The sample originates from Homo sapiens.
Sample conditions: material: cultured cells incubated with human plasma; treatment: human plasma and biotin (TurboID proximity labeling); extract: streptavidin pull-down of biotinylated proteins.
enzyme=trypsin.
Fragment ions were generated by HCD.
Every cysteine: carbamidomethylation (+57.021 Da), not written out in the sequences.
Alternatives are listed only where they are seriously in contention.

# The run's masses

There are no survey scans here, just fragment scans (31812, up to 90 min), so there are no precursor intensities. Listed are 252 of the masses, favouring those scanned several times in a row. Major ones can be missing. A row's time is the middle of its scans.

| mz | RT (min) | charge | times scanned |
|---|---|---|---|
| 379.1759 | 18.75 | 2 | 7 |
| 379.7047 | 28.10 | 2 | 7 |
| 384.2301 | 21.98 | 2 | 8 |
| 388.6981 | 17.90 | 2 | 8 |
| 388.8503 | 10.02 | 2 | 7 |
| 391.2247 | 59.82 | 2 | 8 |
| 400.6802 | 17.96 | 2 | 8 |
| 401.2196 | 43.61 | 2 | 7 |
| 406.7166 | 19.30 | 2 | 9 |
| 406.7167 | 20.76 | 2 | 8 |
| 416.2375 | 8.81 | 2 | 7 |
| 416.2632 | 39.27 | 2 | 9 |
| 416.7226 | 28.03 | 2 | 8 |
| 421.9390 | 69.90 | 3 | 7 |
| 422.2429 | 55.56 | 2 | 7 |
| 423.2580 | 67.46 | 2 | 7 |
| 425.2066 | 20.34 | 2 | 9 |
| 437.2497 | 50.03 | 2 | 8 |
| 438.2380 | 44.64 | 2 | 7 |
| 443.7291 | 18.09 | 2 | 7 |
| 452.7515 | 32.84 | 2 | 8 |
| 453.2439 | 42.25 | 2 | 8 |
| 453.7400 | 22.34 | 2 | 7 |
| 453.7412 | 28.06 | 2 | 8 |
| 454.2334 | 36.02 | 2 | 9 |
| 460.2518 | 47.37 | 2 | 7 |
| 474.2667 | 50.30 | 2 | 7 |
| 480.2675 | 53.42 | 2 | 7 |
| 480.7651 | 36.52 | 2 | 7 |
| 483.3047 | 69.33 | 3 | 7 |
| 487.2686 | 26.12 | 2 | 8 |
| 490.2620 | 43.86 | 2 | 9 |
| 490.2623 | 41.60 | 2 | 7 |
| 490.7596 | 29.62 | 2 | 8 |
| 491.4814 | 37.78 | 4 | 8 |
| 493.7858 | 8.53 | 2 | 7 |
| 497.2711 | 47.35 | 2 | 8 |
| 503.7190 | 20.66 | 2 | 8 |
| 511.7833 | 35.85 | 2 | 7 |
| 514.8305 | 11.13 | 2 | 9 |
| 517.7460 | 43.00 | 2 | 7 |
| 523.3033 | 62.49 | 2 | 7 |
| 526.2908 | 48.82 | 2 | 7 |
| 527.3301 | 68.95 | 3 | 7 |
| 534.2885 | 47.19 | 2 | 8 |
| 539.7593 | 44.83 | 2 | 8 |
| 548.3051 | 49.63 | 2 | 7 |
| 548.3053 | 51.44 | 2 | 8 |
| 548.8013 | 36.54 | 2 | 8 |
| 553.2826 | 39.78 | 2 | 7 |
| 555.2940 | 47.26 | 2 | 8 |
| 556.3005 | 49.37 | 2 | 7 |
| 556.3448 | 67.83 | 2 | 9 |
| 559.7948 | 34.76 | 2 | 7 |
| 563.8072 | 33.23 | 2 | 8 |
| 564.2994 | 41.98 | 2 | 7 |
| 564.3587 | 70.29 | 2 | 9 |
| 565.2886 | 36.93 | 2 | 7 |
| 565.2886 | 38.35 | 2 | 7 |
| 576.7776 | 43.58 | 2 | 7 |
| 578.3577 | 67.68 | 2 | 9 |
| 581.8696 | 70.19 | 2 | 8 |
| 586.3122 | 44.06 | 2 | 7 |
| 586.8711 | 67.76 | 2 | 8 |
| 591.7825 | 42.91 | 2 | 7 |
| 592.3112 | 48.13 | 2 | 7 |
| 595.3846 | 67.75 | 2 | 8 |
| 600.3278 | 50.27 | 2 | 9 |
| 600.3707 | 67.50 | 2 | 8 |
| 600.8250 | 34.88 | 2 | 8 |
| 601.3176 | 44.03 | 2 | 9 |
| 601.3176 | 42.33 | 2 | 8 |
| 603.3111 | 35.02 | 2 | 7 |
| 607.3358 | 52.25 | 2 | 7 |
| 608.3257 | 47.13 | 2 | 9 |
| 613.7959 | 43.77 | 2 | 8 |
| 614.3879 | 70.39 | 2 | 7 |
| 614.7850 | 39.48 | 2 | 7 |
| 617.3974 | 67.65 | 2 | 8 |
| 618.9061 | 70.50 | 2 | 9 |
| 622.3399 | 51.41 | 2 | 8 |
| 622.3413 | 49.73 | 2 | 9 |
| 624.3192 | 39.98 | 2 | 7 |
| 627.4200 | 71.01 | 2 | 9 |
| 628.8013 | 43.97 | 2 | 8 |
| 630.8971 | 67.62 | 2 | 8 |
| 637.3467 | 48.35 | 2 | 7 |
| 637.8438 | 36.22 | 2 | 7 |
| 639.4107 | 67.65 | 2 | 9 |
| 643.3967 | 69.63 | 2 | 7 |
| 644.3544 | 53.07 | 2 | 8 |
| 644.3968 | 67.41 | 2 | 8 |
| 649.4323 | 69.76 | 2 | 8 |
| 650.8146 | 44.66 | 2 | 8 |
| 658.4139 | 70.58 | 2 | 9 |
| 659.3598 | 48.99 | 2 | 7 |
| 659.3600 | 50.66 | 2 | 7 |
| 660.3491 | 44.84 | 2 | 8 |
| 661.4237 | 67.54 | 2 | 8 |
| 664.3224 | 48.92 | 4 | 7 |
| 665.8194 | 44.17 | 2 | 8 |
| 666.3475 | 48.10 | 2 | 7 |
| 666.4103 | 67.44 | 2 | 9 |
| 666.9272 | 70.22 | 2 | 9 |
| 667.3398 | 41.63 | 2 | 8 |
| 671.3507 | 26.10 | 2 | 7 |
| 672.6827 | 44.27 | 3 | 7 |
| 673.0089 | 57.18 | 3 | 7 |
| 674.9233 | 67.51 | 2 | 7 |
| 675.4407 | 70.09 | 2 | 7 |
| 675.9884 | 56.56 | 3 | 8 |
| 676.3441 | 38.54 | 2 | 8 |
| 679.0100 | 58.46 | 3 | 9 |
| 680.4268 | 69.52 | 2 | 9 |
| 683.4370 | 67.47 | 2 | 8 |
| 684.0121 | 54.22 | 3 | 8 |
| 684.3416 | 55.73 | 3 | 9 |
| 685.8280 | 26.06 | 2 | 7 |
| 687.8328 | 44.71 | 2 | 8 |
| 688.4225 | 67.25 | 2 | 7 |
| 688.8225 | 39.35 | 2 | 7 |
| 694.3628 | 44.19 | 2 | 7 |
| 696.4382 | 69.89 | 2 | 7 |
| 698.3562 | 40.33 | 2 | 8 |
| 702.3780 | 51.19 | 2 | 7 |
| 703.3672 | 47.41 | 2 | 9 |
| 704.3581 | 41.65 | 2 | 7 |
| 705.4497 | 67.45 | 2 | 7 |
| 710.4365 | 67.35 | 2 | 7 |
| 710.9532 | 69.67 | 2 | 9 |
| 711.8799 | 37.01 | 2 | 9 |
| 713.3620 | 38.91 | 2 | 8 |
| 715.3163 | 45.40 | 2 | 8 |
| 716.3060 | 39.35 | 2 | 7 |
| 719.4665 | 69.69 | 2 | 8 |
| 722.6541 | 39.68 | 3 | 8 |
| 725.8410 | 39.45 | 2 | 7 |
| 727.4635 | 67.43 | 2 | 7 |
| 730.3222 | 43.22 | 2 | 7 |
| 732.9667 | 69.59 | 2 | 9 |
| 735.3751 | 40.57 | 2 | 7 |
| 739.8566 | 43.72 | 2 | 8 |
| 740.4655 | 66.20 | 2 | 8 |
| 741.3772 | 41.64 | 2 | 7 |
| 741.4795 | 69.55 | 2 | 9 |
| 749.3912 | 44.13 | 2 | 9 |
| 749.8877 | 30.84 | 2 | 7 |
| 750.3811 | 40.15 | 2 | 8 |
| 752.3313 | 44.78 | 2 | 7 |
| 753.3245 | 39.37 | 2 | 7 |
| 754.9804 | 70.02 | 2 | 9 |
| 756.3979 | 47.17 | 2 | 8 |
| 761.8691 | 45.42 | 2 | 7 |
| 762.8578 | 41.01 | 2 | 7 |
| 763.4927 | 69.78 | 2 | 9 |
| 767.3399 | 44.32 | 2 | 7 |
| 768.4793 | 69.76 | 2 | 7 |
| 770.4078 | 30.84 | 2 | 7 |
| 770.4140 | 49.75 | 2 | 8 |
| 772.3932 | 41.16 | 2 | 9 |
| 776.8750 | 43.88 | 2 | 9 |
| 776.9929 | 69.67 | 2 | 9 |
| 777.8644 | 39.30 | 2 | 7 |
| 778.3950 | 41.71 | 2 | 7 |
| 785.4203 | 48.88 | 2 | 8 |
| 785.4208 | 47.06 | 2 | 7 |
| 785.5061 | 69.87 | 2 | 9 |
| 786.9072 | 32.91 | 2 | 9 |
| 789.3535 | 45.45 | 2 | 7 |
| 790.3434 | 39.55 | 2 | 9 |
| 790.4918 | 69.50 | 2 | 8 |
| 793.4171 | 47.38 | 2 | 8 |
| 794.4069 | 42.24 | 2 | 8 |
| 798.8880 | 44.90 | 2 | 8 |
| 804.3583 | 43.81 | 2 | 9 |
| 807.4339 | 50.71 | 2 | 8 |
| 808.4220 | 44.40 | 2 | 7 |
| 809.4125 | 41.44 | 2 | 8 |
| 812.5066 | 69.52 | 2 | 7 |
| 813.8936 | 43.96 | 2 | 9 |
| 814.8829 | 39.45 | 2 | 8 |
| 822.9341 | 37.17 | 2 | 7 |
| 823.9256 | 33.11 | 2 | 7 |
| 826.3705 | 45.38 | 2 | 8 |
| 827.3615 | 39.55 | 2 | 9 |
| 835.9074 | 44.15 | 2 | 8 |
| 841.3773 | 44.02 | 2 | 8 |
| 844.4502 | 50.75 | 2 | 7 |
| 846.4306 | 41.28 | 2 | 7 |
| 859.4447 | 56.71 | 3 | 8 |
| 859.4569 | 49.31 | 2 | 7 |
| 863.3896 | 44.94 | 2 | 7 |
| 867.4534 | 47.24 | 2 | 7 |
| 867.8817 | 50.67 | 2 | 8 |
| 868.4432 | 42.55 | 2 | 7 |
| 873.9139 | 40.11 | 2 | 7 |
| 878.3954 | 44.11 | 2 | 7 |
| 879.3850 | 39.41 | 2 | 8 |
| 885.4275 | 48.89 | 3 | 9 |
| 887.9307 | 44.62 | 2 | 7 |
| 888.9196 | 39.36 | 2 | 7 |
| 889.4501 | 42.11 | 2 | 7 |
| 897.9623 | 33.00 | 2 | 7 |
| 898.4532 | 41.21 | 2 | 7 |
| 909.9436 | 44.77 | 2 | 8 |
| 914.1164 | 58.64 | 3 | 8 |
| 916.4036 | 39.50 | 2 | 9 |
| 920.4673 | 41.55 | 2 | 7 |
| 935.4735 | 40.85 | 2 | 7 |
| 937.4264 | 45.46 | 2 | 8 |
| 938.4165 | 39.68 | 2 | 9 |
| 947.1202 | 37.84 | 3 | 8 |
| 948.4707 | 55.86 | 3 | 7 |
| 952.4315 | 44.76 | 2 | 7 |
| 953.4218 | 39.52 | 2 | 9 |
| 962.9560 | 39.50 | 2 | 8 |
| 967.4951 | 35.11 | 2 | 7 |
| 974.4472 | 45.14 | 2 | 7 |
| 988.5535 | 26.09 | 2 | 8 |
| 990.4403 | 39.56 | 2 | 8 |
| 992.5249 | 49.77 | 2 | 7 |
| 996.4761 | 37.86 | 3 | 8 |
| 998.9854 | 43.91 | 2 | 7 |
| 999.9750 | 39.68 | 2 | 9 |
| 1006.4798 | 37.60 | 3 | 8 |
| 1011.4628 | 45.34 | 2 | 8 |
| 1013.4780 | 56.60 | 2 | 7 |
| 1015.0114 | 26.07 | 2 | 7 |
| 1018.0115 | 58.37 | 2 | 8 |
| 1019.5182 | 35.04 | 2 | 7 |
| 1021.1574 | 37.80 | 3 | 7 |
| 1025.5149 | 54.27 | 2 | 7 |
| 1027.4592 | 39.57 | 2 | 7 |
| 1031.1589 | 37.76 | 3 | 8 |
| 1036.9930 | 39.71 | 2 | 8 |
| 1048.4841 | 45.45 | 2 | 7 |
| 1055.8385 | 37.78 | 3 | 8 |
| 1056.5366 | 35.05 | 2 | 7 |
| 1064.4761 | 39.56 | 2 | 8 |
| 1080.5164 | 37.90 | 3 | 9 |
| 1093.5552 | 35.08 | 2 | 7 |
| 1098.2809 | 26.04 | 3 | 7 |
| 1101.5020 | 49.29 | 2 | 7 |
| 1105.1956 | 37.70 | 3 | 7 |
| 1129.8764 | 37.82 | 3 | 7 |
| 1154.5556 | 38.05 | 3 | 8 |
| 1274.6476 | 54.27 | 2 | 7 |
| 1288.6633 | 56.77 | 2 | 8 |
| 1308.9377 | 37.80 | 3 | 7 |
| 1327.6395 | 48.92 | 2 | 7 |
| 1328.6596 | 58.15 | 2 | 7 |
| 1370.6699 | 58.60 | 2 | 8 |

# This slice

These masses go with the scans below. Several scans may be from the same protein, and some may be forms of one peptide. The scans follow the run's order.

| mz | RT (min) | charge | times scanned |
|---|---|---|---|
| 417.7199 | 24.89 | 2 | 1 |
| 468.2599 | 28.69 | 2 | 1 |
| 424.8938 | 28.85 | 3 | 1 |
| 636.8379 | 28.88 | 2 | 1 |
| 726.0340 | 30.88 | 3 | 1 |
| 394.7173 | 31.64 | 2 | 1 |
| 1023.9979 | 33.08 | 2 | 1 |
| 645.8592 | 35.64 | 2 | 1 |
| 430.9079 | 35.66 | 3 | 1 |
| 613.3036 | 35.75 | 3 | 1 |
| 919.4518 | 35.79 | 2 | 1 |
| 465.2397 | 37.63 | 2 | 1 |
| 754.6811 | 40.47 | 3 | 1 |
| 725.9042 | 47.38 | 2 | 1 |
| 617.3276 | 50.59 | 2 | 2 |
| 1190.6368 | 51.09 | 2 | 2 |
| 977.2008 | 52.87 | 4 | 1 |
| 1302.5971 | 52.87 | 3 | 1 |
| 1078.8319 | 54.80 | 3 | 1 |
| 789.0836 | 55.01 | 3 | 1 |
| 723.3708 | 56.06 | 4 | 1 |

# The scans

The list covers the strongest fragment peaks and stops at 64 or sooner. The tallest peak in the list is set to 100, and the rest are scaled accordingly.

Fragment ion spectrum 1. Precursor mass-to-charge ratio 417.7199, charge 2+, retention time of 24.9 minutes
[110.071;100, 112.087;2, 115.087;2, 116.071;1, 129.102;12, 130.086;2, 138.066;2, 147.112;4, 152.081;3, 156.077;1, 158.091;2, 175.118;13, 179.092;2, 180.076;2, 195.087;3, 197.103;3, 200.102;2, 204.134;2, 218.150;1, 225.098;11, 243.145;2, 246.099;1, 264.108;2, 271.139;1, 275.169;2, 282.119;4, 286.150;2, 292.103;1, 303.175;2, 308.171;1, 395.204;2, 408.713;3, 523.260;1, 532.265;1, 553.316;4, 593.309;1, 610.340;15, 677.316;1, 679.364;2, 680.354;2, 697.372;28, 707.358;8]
Leading candidate: HSGHLQR [0.99]
Source protein: Cadherin-2 (CDH2, P19022)
Peak identities: 175.12 [y1+]; 303.18 [y2+]; 553.32 [y4+]; 610.34 [y5+]; 697.37 [y6+]; 225.10 [b2+]; 282.12 [b3+]; 532.27 [b5+]; 158.09 [y1-NH3+]; 286.15 [y2-NH3+]; 593.31 [y5-NH3+]; 679.36 [y6-H2O+]; 264.11 [b3-H2O+]; 197.10 [a2+]; 408.71 [precursor-H2O++]; 195.09 [internal GH]; 308.17 [internal GHL]; 395.20 [internal SGHL]; 110.07 [immonium H]; 112.09 [immonium R-NH3]

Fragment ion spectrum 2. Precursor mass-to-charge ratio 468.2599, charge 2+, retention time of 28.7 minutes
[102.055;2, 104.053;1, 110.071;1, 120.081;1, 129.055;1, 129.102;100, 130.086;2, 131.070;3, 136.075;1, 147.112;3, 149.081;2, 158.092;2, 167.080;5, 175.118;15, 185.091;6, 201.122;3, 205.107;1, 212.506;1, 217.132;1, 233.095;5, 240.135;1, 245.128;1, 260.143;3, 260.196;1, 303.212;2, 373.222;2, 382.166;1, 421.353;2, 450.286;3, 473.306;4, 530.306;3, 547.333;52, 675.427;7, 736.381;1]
Leading candidate: EMKPFKR [0.98]
Source protein: SPARC-related modular calcium-binding protein 1 (SMOC1, Q9H4F8)
Peak identities: 175.12 [y1+]; 303.21 [y2+]; 450.29 [y3+]; 547.33 [y4+]; 675.43 [y5+]; 158.09 [y1-NH3+]; 530.31 [y4-NH3+]; 102.06 [a1+]; 233.10 [a2+]; 373.22 [internal KPF]; 104.05 [immonium M]; 120.08 [immonium F]

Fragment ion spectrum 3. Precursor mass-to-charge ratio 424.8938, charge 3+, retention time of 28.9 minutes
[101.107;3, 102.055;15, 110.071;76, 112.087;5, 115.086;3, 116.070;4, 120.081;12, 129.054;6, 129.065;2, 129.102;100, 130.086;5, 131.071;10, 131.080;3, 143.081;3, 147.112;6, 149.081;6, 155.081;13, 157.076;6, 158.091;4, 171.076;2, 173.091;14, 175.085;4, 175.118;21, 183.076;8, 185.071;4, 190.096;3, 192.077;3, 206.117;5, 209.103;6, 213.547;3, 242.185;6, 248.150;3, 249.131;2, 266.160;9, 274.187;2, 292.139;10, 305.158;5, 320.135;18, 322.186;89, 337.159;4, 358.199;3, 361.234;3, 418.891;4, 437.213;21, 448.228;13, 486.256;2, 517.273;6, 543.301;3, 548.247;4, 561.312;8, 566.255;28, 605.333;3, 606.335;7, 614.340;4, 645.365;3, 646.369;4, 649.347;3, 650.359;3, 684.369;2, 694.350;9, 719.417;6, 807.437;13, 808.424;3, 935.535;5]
Leading candidate: EAHKLKEDFR [0.99]
Source protein: ERO1-like protein alpha (ERO1A, Q96HE7)
Peak identities: 175.12 [y1+]; 322.19 [y2+]; 437.21 [y3+]; 566.26 [y4+]; 694.35 [y5+]; 807.44 [y6+]; 935.54 [y7+]; 358.20 [y8+++]; 158.09 [y1-NH3+]; 305.16 [y2-NH3+]; 548.25 [y4-H2O+]; 183.08 [b2-H2O+]; 320.14 [b3-H2O+]; 448.23 [b4-H2O+]; 561.31 [b5-H2O+]; 102.06 [a1+]; 173.09 [a2+]; 418.89 [precursor-H2O+++]; 209.10 [internal AH]; 242.19 [internal KL]; 266.16 [internal HK]; 486.26 [internal LKED]; 101.11 [immonium K]; 110.07 [immonium H]; 112.09 [immonium R-NH3]; 120.08 [immonium F]

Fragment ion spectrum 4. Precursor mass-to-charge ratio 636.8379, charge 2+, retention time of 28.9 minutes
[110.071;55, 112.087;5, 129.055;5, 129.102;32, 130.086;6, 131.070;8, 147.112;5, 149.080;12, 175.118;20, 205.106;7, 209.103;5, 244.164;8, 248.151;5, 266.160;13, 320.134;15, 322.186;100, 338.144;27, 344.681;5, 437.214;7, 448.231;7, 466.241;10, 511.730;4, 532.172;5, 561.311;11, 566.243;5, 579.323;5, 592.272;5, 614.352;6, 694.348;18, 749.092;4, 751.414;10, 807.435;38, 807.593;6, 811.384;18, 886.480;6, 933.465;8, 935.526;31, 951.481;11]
The same neutral mass as scan 3, at another charge and at about the same time. The peaks in common include scan 3's y1+, y2+, y3+, y5+, y6+ and y7+.
Leading candidate: EAHKLKEDFR [0.99]
Source protein: ERO1-like protein alpha (ERO1A, Q96HE7)
Peak identities: 175.12 [y1+]; 322.19 [y2+]; 437.21 [y3+]; 694.35 [y5+]; 807.44 [y6+]; 935.53 [y7+]; 338.14 [b3+]; 466.24 [b4+]; 579.32 [b5+]; 951.48 [b8+]; 320.13 [b3-H2O+]; 448.23 [b4-H2O+]; 561.31 [b5-H2O+]; 933.47 [b8-H2O+]; 209.10 [internal AH]; 266.16 [internal HK]; 110.07 [immonium H]; 112.09 [immonium R-NH3]

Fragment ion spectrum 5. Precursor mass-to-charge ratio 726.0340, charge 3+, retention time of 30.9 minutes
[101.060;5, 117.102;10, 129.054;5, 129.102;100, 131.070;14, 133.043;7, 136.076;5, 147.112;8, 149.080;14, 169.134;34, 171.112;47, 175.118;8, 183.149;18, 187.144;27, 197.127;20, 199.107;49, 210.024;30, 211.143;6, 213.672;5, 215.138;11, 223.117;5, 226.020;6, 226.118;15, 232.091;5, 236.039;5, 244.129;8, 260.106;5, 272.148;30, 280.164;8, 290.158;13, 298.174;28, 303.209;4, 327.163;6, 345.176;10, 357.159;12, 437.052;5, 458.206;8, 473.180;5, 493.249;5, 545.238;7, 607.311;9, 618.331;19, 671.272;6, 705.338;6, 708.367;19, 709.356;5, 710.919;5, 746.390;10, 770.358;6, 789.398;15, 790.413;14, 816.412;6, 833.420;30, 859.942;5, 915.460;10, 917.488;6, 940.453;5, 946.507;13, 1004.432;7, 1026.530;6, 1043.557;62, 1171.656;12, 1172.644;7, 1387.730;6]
Leading candidate: TPVCSGSVTDKPLSQGNSGRK via the M+1 peak [0.99]
Source protein: SPARC-related modular calcium-binding protein 1 (SMOC1, Q9H4F8)
Peak identities: 147.11 [y1+]; 303.21 [y2+]; 618.33 [y6+]; 746.39 [y7+]; 833.42 [y8+]; 946.51 [y9+]; 1043.56 [y10+]; 1171.66 [y11+]; 1387.73 [y13+]; 199.11 [b2+]; 298.17 [b3+]; 458.21 [b4+]; 545.24 [b5+]; 1004.43 [b10+]; 129.10 [y1-H2O+]; 1026.53 [y10-NH3+]; 280.16 [b3-H2O+]; 671.27 [b7-H2O+]; 770.36 [b8-H2O+]; 171.11 [a2+]; 226.12 [internal GSV-H2O]; 232.09 [internal SGS]; 244.13 [internal GSV]; 345.18 [internal TDK]; 357.16 [internal PVC]; 133.04 [immonium C(cam)]

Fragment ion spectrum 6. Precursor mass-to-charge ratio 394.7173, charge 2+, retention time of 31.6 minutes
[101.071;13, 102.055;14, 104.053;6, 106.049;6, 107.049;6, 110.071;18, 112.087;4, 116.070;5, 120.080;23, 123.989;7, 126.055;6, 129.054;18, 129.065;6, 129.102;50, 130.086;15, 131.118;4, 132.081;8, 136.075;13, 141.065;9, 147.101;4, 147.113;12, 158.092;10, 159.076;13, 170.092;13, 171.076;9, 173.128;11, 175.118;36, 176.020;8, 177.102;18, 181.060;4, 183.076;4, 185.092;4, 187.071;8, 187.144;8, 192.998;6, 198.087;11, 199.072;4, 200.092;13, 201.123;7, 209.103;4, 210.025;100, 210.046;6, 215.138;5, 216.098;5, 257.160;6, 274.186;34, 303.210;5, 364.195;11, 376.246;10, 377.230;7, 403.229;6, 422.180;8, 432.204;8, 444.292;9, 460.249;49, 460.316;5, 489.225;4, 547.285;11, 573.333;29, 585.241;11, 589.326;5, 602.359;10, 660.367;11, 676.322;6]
Leading candidate: QSLGEVR [0.99]
Source protein: Immunoglobulin superfamily member 3 (IGSF3, O75054)
Peak identities: 175.12 [y1+]; 274.19 [y2+]; 403.23 [y3+]; 460.25 [y4+]; 573.33 [y5+]; 660.37 [y6+]; 216.10 [b2+]; 158.09 [y1-NH3+]; 257.16 [y2-NH3+]; 198.09 [b2-H2O+]; 199.07 [b2-NH3+]; 101.07 [a1+]; 102.06 [immonium E]; 112.09 [immonium R-NH3]

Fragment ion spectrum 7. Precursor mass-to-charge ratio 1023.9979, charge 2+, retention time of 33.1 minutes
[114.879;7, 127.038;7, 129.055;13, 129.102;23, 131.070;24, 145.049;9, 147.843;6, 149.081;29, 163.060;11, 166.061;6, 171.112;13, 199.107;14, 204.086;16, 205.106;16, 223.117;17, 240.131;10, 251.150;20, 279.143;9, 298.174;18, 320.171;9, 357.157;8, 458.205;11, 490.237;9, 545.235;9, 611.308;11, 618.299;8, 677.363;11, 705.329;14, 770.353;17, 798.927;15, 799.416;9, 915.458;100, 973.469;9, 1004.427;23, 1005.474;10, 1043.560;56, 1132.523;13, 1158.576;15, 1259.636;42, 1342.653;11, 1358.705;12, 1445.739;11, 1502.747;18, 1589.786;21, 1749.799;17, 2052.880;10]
Leading candidate: TPVCSGSVTDKPLSQGNSGR [0.99]
Source protein: SPARC-related modular calcium-binding protein 1 (SMOC1, Q9H4F8)
Peak identities: 490.24 [y5+]; 618.30 [y6+]; 705.33 [y7+]; 915.46 [y9+]; 1043.56 [y10+]; 1158.58 [y11+]; 1259.64 [y12+]; 1358.71 [y13+]; 1445.74 [y14+]; 1502.75 [y15+]; 1589.79 [y16+]; 1749.80 [y17+]; 973.47 [y19++]; 199.11 [b2+]; 298.17 [b3+]; 458.21 [b4+]; 545.24 [b5+]; 1004.43 [b10+]; 1132.52 [b11+]; 1342.65 [b13+]; 770.35 [b8-H2O+]; 171.11 [a2+]; 357.16 [internal PVC]

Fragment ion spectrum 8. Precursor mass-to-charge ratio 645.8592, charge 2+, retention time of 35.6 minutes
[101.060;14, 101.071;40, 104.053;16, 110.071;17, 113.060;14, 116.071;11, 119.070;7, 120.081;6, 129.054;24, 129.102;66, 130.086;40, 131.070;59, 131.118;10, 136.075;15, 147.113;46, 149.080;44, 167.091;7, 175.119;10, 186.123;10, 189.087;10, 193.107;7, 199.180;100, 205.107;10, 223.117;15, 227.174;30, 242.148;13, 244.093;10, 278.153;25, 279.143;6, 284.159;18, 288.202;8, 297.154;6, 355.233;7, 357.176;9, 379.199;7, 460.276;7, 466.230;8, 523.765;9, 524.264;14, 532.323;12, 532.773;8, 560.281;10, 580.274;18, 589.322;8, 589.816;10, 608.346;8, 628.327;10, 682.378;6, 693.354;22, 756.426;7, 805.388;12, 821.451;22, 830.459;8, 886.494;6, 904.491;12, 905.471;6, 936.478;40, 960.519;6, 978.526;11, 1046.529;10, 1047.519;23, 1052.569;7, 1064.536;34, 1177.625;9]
Leading candidate: ILQDKLNSTMK [0.99]
Source protein: Inositol 1,4,5-trisphosphate-gated calcium channel ITPR3 (ITPR3, Q14573)
Peak identities: 147.11 [y1+]; 278.15 [y2+]; 379.20 [y3+]; 466.23 [y4+]; 580.27 [y5+]; 693.35 [y6+]; 821.45 [y7+]; 936.48 [y8+]; 1064.54 [y9+]; 532.77 [y9++]; 1177.63 [y10+]; 227.17 [b2+]; 355.23 [b3+]; 129.10 [y1-H2O+]; 130.09 [y1-NH3+]; 1046.53 [y9-H2O+]; 1047.52 [y9-NH3+]; 523.77 [y9-H2O++]; 524.26 [y9-NH3++]; 199.18 [a2+]; 189.09 [internal ST]; 242.15 [internal LQ]; 244.09 [internal QD]; 357.18 [internal LQD]; 101.07 [immonium Q]; 104.05 [immonium M]

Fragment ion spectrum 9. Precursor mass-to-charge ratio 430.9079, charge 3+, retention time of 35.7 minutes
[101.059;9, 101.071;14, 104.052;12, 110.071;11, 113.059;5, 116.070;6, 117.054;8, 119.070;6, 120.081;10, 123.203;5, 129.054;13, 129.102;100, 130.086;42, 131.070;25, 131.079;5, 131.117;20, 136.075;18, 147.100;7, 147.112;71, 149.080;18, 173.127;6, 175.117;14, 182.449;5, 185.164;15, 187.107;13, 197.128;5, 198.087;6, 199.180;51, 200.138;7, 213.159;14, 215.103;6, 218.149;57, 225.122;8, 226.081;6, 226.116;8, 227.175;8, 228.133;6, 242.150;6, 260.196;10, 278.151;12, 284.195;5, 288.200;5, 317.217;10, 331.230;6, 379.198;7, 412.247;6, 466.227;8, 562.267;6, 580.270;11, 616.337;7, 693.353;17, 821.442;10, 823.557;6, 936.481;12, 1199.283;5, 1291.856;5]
The same neutral mass as scan 8, in a different charge state and at about the same time. The peaks in common include scan 8's y1+, y2+, y3+, y4+, y5+, y6+, y7+ and y8+.
Leading candidate: ILQDKLNSTMK [0.99]
Source protein: Inositol 1,4,5-trisphosphate-gated calcium channel ITPR3 (ITPR3, Q14573)
Peak identities: 147.11 [y1+]; 278.15 [y2+]; 379.20 [y3+]; 466.23 [y4+]; 580.27 [y5+]; 693.35 [y6+]; 821.44 [y7+]; 936.48 [y8+]; 227.18 [b2+]; 129.10 [y1-H2O+]; 130.09 [y1-NH3+]; 562.27 [y5-H2O+]; 199.18 [a2+]; 101.07 [immonium Q]; 104.05 [immonium M]

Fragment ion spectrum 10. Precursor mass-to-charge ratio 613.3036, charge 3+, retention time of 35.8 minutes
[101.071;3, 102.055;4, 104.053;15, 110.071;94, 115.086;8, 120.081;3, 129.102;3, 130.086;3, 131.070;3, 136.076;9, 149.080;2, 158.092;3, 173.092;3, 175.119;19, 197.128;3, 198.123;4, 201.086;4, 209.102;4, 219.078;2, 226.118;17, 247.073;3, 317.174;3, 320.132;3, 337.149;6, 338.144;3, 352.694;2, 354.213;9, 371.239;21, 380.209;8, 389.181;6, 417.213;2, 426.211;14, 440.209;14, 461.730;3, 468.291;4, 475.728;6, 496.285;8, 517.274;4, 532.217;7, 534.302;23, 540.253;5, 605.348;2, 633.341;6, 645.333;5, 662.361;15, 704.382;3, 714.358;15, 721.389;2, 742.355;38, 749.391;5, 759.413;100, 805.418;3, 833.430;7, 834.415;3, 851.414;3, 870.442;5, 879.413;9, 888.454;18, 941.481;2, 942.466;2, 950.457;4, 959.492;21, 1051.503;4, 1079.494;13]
Leading candidate: MDERPIHAEPQYPVR [0.99]
Source protein: Cadherin-2 (CDH2, P19022)
Peak identities: 175.12 [y1+]; 371.24 [y3+]; 534.30 [y4+]; 662.36 [y5+]; 759.41 [y6+]; 380.21 [y6++]; 888.45 [y7+]; 959.49 [y8+]; 247.07 [b2+]; 532.22 [b4+]; 742.36 [b6+]; 879.41 [b7+]; 440.21 [b7++]; 950.46 [b8+]; 475.73 [b8++]; 1079.49 [b9+]; 540.25 [b9++]; 158.09 [y1-NH3+]; 354.21 [y3-NH3+]; 517.27 [y4-NH3+]; 645.33 [y5-NH3+]; 870.44 [y7-H2O+]; 941.48 [y8-H2O+]; 942.47 [y8-NH3+]; 219.08 [a2+]; 714.36 [a6+]; 851.41 [a7+]; 1051.50 [a9+]; 173.09 [internal AE-CO]; 197.13 [internal PV]; 198.12 [internal PQ-CO]; 201.09 [internal AE]; 209.10 [internal HA]; 226.12 [internal PQ]; 338.14 [internal HAE]; 389.18 [internal PQY]; 496.29 [internal ERPI]; 101.07 [immonium Q]; 102.06 [immonium E]; 104.05 [immonium M]; 110.07 [immonium H]; 136.08 [immonium Y]

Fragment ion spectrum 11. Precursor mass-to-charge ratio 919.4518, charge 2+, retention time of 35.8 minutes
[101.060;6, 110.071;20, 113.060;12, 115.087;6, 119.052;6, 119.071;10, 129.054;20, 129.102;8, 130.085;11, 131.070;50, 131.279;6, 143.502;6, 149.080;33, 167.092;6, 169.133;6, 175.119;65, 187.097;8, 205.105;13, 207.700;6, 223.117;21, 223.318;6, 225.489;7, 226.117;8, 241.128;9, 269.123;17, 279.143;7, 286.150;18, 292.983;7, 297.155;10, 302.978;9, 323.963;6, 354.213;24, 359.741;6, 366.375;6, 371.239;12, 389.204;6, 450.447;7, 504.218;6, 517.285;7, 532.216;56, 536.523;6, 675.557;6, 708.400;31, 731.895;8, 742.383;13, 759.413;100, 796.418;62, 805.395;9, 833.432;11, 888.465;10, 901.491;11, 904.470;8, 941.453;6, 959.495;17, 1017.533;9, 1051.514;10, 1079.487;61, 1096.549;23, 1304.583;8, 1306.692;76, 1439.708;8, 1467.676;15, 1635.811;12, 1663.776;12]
Same neutral mass as scan 10, in a different charge state and at about the same time. Recurring here: that scan's b4+, b9+, y1+, y3+, y6+, y7+ and y8+.
Leading candidate: MDERPIHAEPQYPVR [0.99]
Source protein: Cadherin-2 (CDH2, P19022)
Peak identities: 175.12 [y1+]; 371.24 [y3+]; 759.41 [y6+]; 888.47 [y7+]; 959.50 [y8+]; 1096.55 [y9+]; 1306.69 [y11+]; 731.90 [y12++]; 796.42 [y13++]; 532.22 [b4+]; 1079.49 [b9+]; 1304.58 [b11+]; 1467.68 [b12+]; 1663.78 [b14+]; 354.21 [y3-NH3+]; 517.29 [y4-NH3+]; 742.38 [y6-NH3+]; 504.22 [a4+]; 226.12 [internal PQ]; 286.15 [internal ER]; 110.07 [immonium H]

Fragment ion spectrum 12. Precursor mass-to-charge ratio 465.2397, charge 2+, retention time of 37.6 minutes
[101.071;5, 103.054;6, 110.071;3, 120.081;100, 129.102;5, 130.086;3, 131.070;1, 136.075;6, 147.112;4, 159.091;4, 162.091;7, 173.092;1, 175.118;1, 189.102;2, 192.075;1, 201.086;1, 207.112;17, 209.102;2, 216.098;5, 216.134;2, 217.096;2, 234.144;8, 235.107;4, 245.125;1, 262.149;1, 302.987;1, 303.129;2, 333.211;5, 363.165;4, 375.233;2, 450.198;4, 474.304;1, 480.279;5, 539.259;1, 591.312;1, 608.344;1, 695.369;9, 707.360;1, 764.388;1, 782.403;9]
Leading candidate: FSSQFVSK [0.99]
Source protein: SUN domain-containing protein 1 (SUN1, O94901)
Peak identities: 147.11 [y1+]; 234.14 [y2+]; 333.21 [y3+]; 480.28 [y4+]; 608.34 [y5+]; 695.37 [y6+]; 782.40 [y7+]; 235.11 [b2+]; 450.20 [b4+]; 129.10 [y1-H2O+]; 130.09 [y1-NH3+]; 216.13 [y2-H2O+]; 591.31 [y5-NH3+]; 764.39 [y7-H2O+]; 217.10 [b2-H2O+]; 207.11 [a2+]; 216.10 [internal SQ]; 303.13 [internal SSQ]; 363.17 [internal SQF]; 101.07 [immonium Q]; 120.08 [immonium F]

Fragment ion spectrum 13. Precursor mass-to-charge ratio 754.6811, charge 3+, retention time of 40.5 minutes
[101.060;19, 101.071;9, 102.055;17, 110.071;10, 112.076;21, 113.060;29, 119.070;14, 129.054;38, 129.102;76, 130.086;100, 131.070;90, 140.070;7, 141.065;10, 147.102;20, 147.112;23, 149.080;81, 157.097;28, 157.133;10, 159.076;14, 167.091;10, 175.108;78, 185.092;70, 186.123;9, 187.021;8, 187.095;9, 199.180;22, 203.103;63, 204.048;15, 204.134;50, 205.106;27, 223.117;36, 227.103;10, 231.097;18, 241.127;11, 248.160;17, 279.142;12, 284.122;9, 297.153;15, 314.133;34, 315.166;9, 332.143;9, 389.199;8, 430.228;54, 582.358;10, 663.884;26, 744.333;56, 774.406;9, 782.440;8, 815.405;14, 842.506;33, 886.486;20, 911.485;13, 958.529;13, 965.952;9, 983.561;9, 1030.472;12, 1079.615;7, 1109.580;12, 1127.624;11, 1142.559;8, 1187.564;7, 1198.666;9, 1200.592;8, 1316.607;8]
Leading candidate: TTEADDPFKDRELPGCPEGK [0.90]
Source protein: SPARC-related modular calcium-binding protein 1 (SMOC1, Q9H4F8)
Peak identities: 147.11 [y1+]; 204.13 [y2+]; 167.09 [y3++]; 430.23 [y4+]; 744.33 [y7+]; 1142.56 [y10+]; 815.41 [y14++]; 965.95 [y17++]; 1030.47 [y18++]; 203.10 [b2+]; 332.14 [b3+]; 129.10 [y1-H2O+]; 130.09 [y1-NH3+]; 186.12 [y2-H2O+]; 315.17 [y3-H2O+]; 185.09 [b2-H2O+]; 314.13 [b3-H2O+]; 175.11 [a2+]; 284.12 [internal PEG]; 102.06 [immonium E]

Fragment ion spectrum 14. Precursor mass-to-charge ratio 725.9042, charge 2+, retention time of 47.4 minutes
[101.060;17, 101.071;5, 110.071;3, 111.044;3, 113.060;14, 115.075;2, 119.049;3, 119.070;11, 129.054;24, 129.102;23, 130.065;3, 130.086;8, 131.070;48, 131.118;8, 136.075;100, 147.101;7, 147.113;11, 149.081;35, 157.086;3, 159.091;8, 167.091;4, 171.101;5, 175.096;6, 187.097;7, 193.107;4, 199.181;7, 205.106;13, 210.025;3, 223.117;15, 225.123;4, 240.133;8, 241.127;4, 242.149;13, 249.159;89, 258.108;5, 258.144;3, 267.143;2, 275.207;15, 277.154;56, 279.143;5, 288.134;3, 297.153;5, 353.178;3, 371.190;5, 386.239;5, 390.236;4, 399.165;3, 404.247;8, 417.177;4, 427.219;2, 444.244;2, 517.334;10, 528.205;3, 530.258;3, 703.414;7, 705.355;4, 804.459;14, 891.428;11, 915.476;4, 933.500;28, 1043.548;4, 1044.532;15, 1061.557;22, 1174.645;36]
Leading candidate: YLLQETWLEKK [0.99]
Source protein: ERO1-like protein alpha (ERO1A, Q96HE7)
Peak identities: 147.11 [y1+]; 275.21 [y2+]; 404.25 [y3+]; 517.33 [y4+]; 703.41 [y5+]; 804.46 [y6+]; 933.50 [y7+]; 1061.56 [y8+]; 1174.65 [y9+]; 277.15 [b2+]; 390.24 [b3+]; 129.10 [y1-H2O+]; 130.09 [y1-NH3+]; 386.24 [y3-H2O+]; 1043.55 [y8-H2O+]; 1044.53 [y8-NH3+]; 249.16 [a2+]; 240.13 [internal EK-H2O]; 242.15 [internal LQ]; 258.11 [internal QE]; 258.14 [internal EK]; 288.13 [internal TW]; 371.19 [internal LQE]; 399.17 [internal ETW-H2O]; 417.18 [internal ETW]; 530.26 [internal ETWL]; 101.07 [immonium Q]; 136.08 [immonium Y]; 159.09 [immonium W]

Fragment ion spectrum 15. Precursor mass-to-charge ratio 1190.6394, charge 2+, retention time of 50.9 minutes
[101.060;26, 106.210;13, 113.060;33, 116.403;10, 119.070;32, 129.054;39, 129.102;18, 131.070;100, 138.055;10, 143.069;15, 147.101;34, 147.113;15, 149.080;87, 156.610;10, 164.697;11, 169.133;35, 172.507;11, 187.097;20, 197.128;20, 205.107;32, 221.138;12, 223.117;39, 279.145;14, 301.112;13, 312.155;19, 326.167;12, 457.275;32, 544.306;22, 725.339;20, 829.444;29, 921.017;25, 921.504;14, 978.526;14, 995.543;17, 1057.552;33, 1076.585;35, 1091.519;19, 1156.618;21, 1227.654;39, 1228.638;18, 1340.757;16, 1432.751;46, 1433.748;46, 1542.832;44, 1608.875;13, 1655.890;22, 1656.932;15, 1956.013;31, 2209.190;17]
Leading candidate: IDPVN(deam)GQITTIAVLDRESPNVK [0.90] or IDPVNGQ(deam)ITTIAVLDRESPNVK [0.05]
Source protein: Cadherin-2 (CDH2, P19022)
Peak identities, assuming the first: 147.11 [y1+]; 457.28 [y4+]; 544.31 [y5+]; 829.44 [y7+]; 1057.55 [y9+]; 1156.62 [y10+]; 1227.65 [y11+]; 1340.76 [y12+]; 1542.83 [y14+]; 1655.89 [y15+]; 921.02 [y17++]; 1956.01 [y18+]; 978.53 [y18++]; 1076.59 [y20++]; 326.17 [b3+]; 725.34 [b7+]; 129.10 [y1-H2O+]; 301.11 [internal N(deam)GQ]; 312.16 [internal DPV]

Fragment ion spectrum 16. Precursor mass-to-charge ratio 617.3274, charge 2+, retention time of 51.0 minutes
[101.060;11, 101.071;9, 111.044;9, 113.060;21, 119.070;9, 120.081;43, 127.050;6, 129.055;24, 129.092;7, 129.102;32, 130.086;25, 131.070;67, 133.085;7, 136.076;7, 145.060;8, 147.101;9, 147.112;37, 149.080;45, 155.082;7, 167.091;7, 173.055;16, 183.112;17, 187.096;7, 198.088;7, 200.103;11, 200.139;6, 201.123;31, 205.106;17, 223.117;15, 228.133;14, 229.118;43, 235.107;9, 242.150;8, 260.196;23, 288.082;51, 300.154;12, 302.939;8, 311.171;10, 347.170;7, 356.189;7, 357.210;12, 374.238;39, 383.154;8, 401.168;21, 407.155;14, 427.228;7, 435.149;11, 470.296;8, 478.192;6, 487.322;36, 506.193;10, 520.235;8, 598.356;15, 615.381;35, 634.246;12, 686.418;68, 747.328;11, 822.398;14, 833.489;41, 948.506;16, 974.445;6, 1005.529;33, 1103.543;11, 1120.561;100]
Leading candidate: LN(deam)GDFAQLNLK [0.99]
Source protein: Cadherin-2 (CDH2, P19022)
Peak identities: 147.11 [y1+]; 260.20 [y2+]; 374.24 [y3+]; 487.32 [y4+]; 615.38 [y5+]; 686.42 [y6+]; 833.49 [y7+]; 948.51 [y8+]; 1005.53 [y9+]; 1120.56 [y10+]; 229.12 [b2+]; 401.17 [b4+]; 747.33 [b7+]; 129.10 [y1-H2O+]; 130.09 [y1-NH3+]; 357.21 [y3-NH3+]; 470.30 [y4-NH3+]; 598.36 [y5-NH3+]; 1103.54 [y10-NH3+]; 383.15 [b4-H2O+]; 201.12 [a2+]; 145.06 [internal N(deam)G-CO]; 173.06 [internal N(deam)G]; 200.10 [internal AQ]; 200.14 [internal LN-CO]; 228.13 [internal LN]; 242.15 [internal QL]; 288.08 [internal N(deam)GD]; 347.17 [internal FAQ]; 356.19 [internal QLN]; 427.23 [internal AQLN]; 435.15 [internal N(deam)GDF]; 101.07 [immonium Q]; 120.08 [immonium F]

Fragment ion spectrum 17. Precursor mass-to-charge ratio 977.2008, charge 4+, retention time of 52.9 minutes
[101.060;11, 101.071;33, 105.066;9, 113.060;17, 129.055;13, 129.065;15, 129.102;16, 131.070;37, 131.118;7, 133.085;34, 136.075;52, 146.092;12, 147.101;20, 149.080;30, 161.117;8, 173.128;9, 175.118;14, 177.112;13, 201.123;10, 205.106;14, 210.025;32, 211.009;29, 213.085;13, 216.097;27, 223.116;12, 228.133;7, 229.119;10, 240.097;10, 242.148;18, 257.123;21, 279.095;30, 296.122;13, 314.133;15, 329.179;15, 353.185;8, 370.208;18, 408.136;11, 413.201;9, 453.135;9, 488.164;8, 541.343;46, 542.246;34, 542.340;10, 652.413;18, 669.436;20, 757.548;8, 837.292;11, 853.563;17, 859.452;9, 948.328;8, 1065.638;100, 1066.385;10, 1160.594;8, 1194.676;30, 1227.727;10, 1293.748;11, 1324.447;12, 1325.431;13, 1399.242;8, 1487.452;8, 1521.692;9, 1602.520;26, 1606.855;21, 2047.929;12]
Leading candidate: YDEEGGGEEDQDYDLSQLQQPDTVEPDAIKPVGIR [0.90]
Source protein: Cadherin-2 (CDH2, P19022)
Peak identities: 175.12 [y1+]; 541.34 [y5+]; 669.44 [y6+]; 853.56 [y8+]; 1065.64 [y10+]; 1194.68 [y11+]; 1293.75 [y12+]; 1606.86 [y15+]; 279.10 [b2+]; 408.14 [b3+]; 837.29 [b8+]; 1324.45 [b12+]; 1602.52 [b14+]; 652.41 [y6-NH3+]; 859.45 [y16-NH3++]; 948.33 [b9-H2O+]; 296.12 [internal PDT-H2O]; 314.13 [internal PDT]; 329.18 [internal LSQ]; 370.21 [internal QLQ]; 413.20 [internal PDTV]; 542.25 [internal PDTVE]; 101.07 [immonium Q]; 136.08 [immonium Y]

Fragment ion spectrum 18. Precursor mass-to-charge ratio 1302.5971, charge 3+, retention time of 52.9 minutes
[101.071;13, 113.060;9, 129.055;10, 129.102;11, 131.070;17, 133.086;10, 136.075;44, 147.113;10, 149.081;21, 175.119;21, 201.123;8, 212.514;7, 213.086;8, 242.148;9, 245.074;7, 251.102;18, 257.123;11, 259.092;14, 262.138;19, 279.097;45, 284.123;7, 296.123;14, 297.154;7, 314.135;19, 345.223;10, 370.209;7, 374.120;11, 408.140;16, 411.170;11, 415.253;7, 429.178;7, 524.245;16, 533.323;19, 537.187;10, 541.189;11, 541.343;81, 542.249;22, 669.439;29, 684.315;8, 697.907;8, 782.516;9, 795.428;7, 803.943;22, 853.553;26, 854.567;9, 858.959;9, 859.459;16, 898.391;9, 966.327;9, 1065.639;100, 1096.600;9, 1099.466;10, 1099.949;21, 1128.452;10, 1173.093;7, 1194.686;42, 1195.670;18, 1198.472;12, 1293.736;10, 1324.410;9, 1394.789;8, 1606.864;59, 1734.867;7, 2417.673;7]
Same neutral mass as scan 17, in a different charge state and at about the same time. Recurring here: that scan's y1+, y5+, y6+, y8+, y10+, y11+, y12+ and y15+.
Leading candidate: YDEEGGGEEDQDYDLSQLQQPDTVEPDAIKPVGIR [0.90]
Source protein: Cadherin-2 (CDH2, P19022)
Peak identities: 175.12 [y1+]; 345.22 [y3+]; 541.34 [y5+]; 669.44 [y6+]; 782.52 [y7+]; 853.55 [y8+]; 1065.64 [y10+]; 533.32 [y10++]; 1194.69 [y11+]; 1293.74 [y12+]; 1394.79 [y13+]; 697.91 [y13++]; 1606.86 [y15+]; 803.94 [y15++]; 279.10 [b2+]; 408.14 [b3+]; 537.19 [b4+]; 966.33 [b9+]; 795.43 [y15-NH3++]; 858.96 [y16-H2O++]; 859.46 [y16-NH3++]; 251.10 [a2+]; 201.12 [internal LS]; 213.09 [internal PD]; 242.15 [internal QL]; 245.07 [internal DE]; 257.12 [internal QQ]; 259.09 [internal EE]; 284.12 [internal PDA]; 296.12 [internal PDT-H2O]; 314.14 [internal PDT]; 370.21 [internal QLQ]; 374.12 [internal DEE]; 101.07 [immonium Q]; 136.08 [immonium Y]

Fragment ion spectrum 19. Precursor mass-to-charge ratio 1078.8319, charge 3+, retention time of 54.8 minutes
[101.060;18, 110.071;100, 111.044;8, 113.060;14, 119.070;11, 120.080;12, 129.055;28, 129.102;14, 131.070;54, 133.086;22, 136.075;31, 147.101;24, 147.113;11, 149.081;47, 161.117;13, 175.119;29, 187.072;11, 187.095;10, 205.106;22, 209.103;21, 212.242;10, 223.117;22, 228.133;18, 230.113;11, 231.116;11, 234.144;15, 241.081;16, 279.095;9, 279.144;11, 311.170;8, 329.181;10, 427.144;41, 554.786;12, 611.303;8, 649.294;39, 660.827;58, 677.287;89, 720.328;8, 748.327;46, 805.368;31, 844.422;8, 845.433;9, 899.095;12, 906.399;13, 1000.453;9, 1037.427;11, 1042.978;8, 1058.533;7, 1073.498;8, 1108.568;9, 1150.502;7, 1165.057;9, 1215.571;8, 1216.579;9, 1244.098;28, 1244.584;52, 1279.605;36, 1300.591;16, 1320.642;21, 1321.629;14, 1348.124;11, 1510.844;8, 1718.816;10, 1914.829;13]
Leading candidate: (pyro)-QEEGLHAGTMLTTFTAQDPDRYMQQNIR [0.90]
Source protein: Cadherin-2 (CDH2, P19022)
Peak identities: 175.12 [y1+]; 1108.57 [y8+]; 554.79 [y8++]; 1320.64 [y10+]; 660.83 [y10++]; 1042.98 [y17++]; 1165.06 [y19++]; 1215.57 [y20++]; 1244.10 [y21++]; 1279.61 [y22++]; 1348.12 [y23++]; 241.08 [b2+]; 427.14 [b4+]; 677.29 [b6+]; 748.33 [b7+]; 906.40 [b9+]; 1037.43 [b10+]; 1150.50 [b11+]; 1914.83 [b18+]; 1718.82 [y14-NH3+]; 649.29 [a6+]; 720.33 [a7+]; 187.07 [internal EG]; 209.10 [internal HA]; 228.13 [internal NI]; 230.11 [internal AGT]; 110.07 [immonium H]; 120.08 [immonium F]; 136.08 [immonium Y]

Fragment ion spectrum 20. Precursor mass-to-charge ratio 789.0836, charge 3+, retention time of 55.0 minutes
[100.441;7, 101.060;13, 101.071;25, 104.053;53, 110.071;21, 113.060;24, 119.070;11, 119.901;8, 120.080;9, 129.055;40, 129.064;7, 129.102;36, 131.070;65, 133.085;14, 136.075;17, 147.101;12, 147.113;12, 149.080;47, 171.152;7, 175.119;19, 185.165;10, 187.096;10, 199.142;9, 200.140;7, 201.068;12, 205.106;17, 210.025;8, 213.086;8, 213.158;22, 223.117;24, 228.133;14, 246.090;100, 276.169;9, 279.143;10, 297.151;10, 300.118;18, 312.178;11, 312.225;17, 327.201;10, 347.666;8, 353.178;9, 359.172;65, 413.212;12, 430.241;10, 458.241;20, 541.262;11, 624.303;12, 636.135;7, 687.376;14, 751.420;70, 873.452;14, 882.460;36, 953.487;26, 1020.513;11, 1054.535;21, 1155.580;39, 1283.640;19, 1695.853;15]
Leading candidate: MNLVVIPDSLQTTAMPQTLHR [0.99]
Source protein: Immunoglobulin superfamily member 3 (IGSF3, O75054)
Peak identities: 175.12 [y1+]; 312.18 [y2+]; 751.42 [y6+]; 953.49 [y8+]; 1054.54 [y9+]; 1155.58 [y10+]; 1283.64 [y11+]; 1695.85 [y15+]; 246.09 [b2+]; 359.17 [b3+]; 458.24 [b4+]; 882.46 [b8+]; 185.17 [internal LV-CO]; 199.14 [internal VV]; 200.14 [internal NL-CO]; 213.09 [internal PD]; 213.16 [internal LV]; 228.13 [internal NL]; 300.12 [internal PDS]; 312.23 [internal LVV]; 327.20 [internal NLV]; 541.26 [internal PDSLQ]; 101.07 [immonium Q]; 104.05 [immonium M]; 110.07 [immonium H]

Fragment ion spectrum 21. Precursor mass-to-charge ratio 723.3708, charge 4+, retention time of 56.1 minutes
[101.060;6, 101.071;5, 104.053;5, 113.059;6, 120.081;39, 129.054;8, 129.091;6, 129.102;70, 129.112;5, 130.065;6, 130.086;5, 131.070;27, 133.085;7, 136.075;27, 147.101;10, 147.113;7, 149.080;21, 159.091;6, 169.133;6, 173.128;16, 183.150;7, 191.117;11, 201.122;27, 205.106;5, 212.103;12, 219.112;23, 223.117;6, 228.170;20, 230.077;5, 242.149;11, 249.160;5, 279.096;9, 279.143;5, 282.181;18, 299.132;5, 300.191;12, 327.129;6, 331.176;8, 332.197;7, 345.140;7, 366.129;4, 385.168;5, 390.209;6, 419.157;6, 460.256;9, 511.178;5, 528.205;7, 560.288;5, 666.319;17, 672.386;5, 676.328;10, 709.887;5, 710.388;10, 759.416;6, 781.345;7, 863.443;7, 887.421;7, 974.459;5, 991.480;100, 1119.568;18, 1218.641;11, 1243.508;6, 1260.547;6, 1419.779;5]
Leading candidate: FAIQTDPNSNDGLVTVVKPIDFETNR [0.99]
Source protein: Cadherin-2 (CDH2, P19022)
Peak identities: 390.21 [y3+]; 666.32 [y5+]; 781.35 [y6+]; 991.48 [y8+]; 1119.57 [y9+]; 560.29 [y9++]; 1218.64 [y10+]; 709.89 [y12++]; 759.42 [y13++]; 219.11 [b2+]; 332.20 [b3+]; 460.26 [b4+]; 676.33 [b6+]; 887.42 [b8+]; 974.46 [b9+]; 1260.55 [b12+]; 1243.51 [b12-NH3+]; 191.12 [a2+]; 282.18 [internal VTV-H2O]; 299.13 [internal PNS]; 300.19 [internal VTV]; 327.13 [internal DPN]; 345.14 [internal QTD]; 528.21 [internal PNSND]; 101.07 [immonium Q]; 120.08 [immonium F]; 129.11 [immonium R]

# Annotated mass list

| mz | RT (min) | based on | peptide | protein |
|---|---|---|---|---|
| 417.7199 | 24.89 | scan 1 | HSGHLQR | CDH2 |
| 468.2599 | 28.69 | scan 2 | EMKPFKR | SMOC1 |
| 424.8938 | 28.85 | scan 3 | EAHKLKEDFR | ERO1A |
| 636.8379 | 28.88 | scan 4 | EAHKLKEDFR | ERO1A |
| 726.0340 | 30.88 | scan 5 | TPVCSGSVTDKPLSQGNSGRK via the M+1 peak | SMOC1 |
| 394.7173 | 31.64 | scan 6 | QSLGEVR | IGSF3 |
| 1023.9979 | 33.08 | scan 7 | TPVCSGSVTDKPLSQGNSGR | SMOC1 |
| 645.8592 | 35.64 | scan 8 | ILQDKLNSTMK | ITPR3 |
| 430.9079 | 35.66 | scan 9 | ILQDKLNSTMK | ITPR3 |
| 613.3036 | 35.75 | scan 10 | MDERPIHAEPQYPVR | CDH2 |
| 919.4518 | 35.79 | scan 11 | MDERPIHAEPQYPVR | CDH2 |
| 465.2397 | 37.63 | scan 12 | FSSQFVSK | SUN1 |
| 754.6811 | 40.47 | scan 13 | TTEADDPFKDRELPGCPEGK | SMOC1 |
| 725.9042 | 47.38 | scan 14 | YLLQETWLEKK | ERO1A |
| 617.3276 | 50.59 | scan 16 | LN(deam)GDFAQLNLK | CDH2 |
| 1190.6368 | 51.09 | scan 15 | IDPVN(deam)GQITTIAVLDRESPNVK (site uncertain) | CDH2 |
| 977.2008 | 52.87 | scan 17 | YDEEGGGEEDQDYDLSQLQQPDTVEPDAIKPVGIR | CDH2 |
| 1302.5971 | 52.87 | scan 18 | YDEEGGGEEDQDYDLSQLQQPDTVEPDAIKPVGIR | CDH2 |
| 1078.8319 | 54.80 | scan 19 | (pyro)-QEEGLHAGTMLTTFTAQDPDRYMQQNIR | CDH2 |
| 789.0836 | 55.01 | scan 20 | MNLVVIPDSLQTTAMPQTLHR | IGSF3 |
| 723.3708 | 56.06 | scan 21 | FAIQTDPNSNDGLVTVVKPIDFETNR | CDH2 |

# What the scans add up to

- Scans 1, 10, 11, 15, 16, 17, 18, 19 and 21: 7 peptides of Cadherin-2 (CDH2, P19022). These scans cover residues 150-156, 431-456, 506-533, 546-567, 657-667, 773-807 and 809-823 of its 906 residues.
- Scans 2, 5, 7 and 13: 4 peptides of SPARC-related modular calcium-binding protein 1 (SMOC1, Q9H4F8). These scans cover residues 155-175, 300-319 and 383-389 of its 434 residues.
- Scans 3, 4 and 14: 2 peptides of ERO1-like protein alpha (ERO1A, Q96HE7). These scans cover residues 266-276 and 370-379 of its 468 residues.
- Scans 6 and 20: 2 peptides of Immunoglobulin superfamily member 3 (IGSF3, O75054). These scans cover residues 137-157 and 214-220 of its 1194 residues.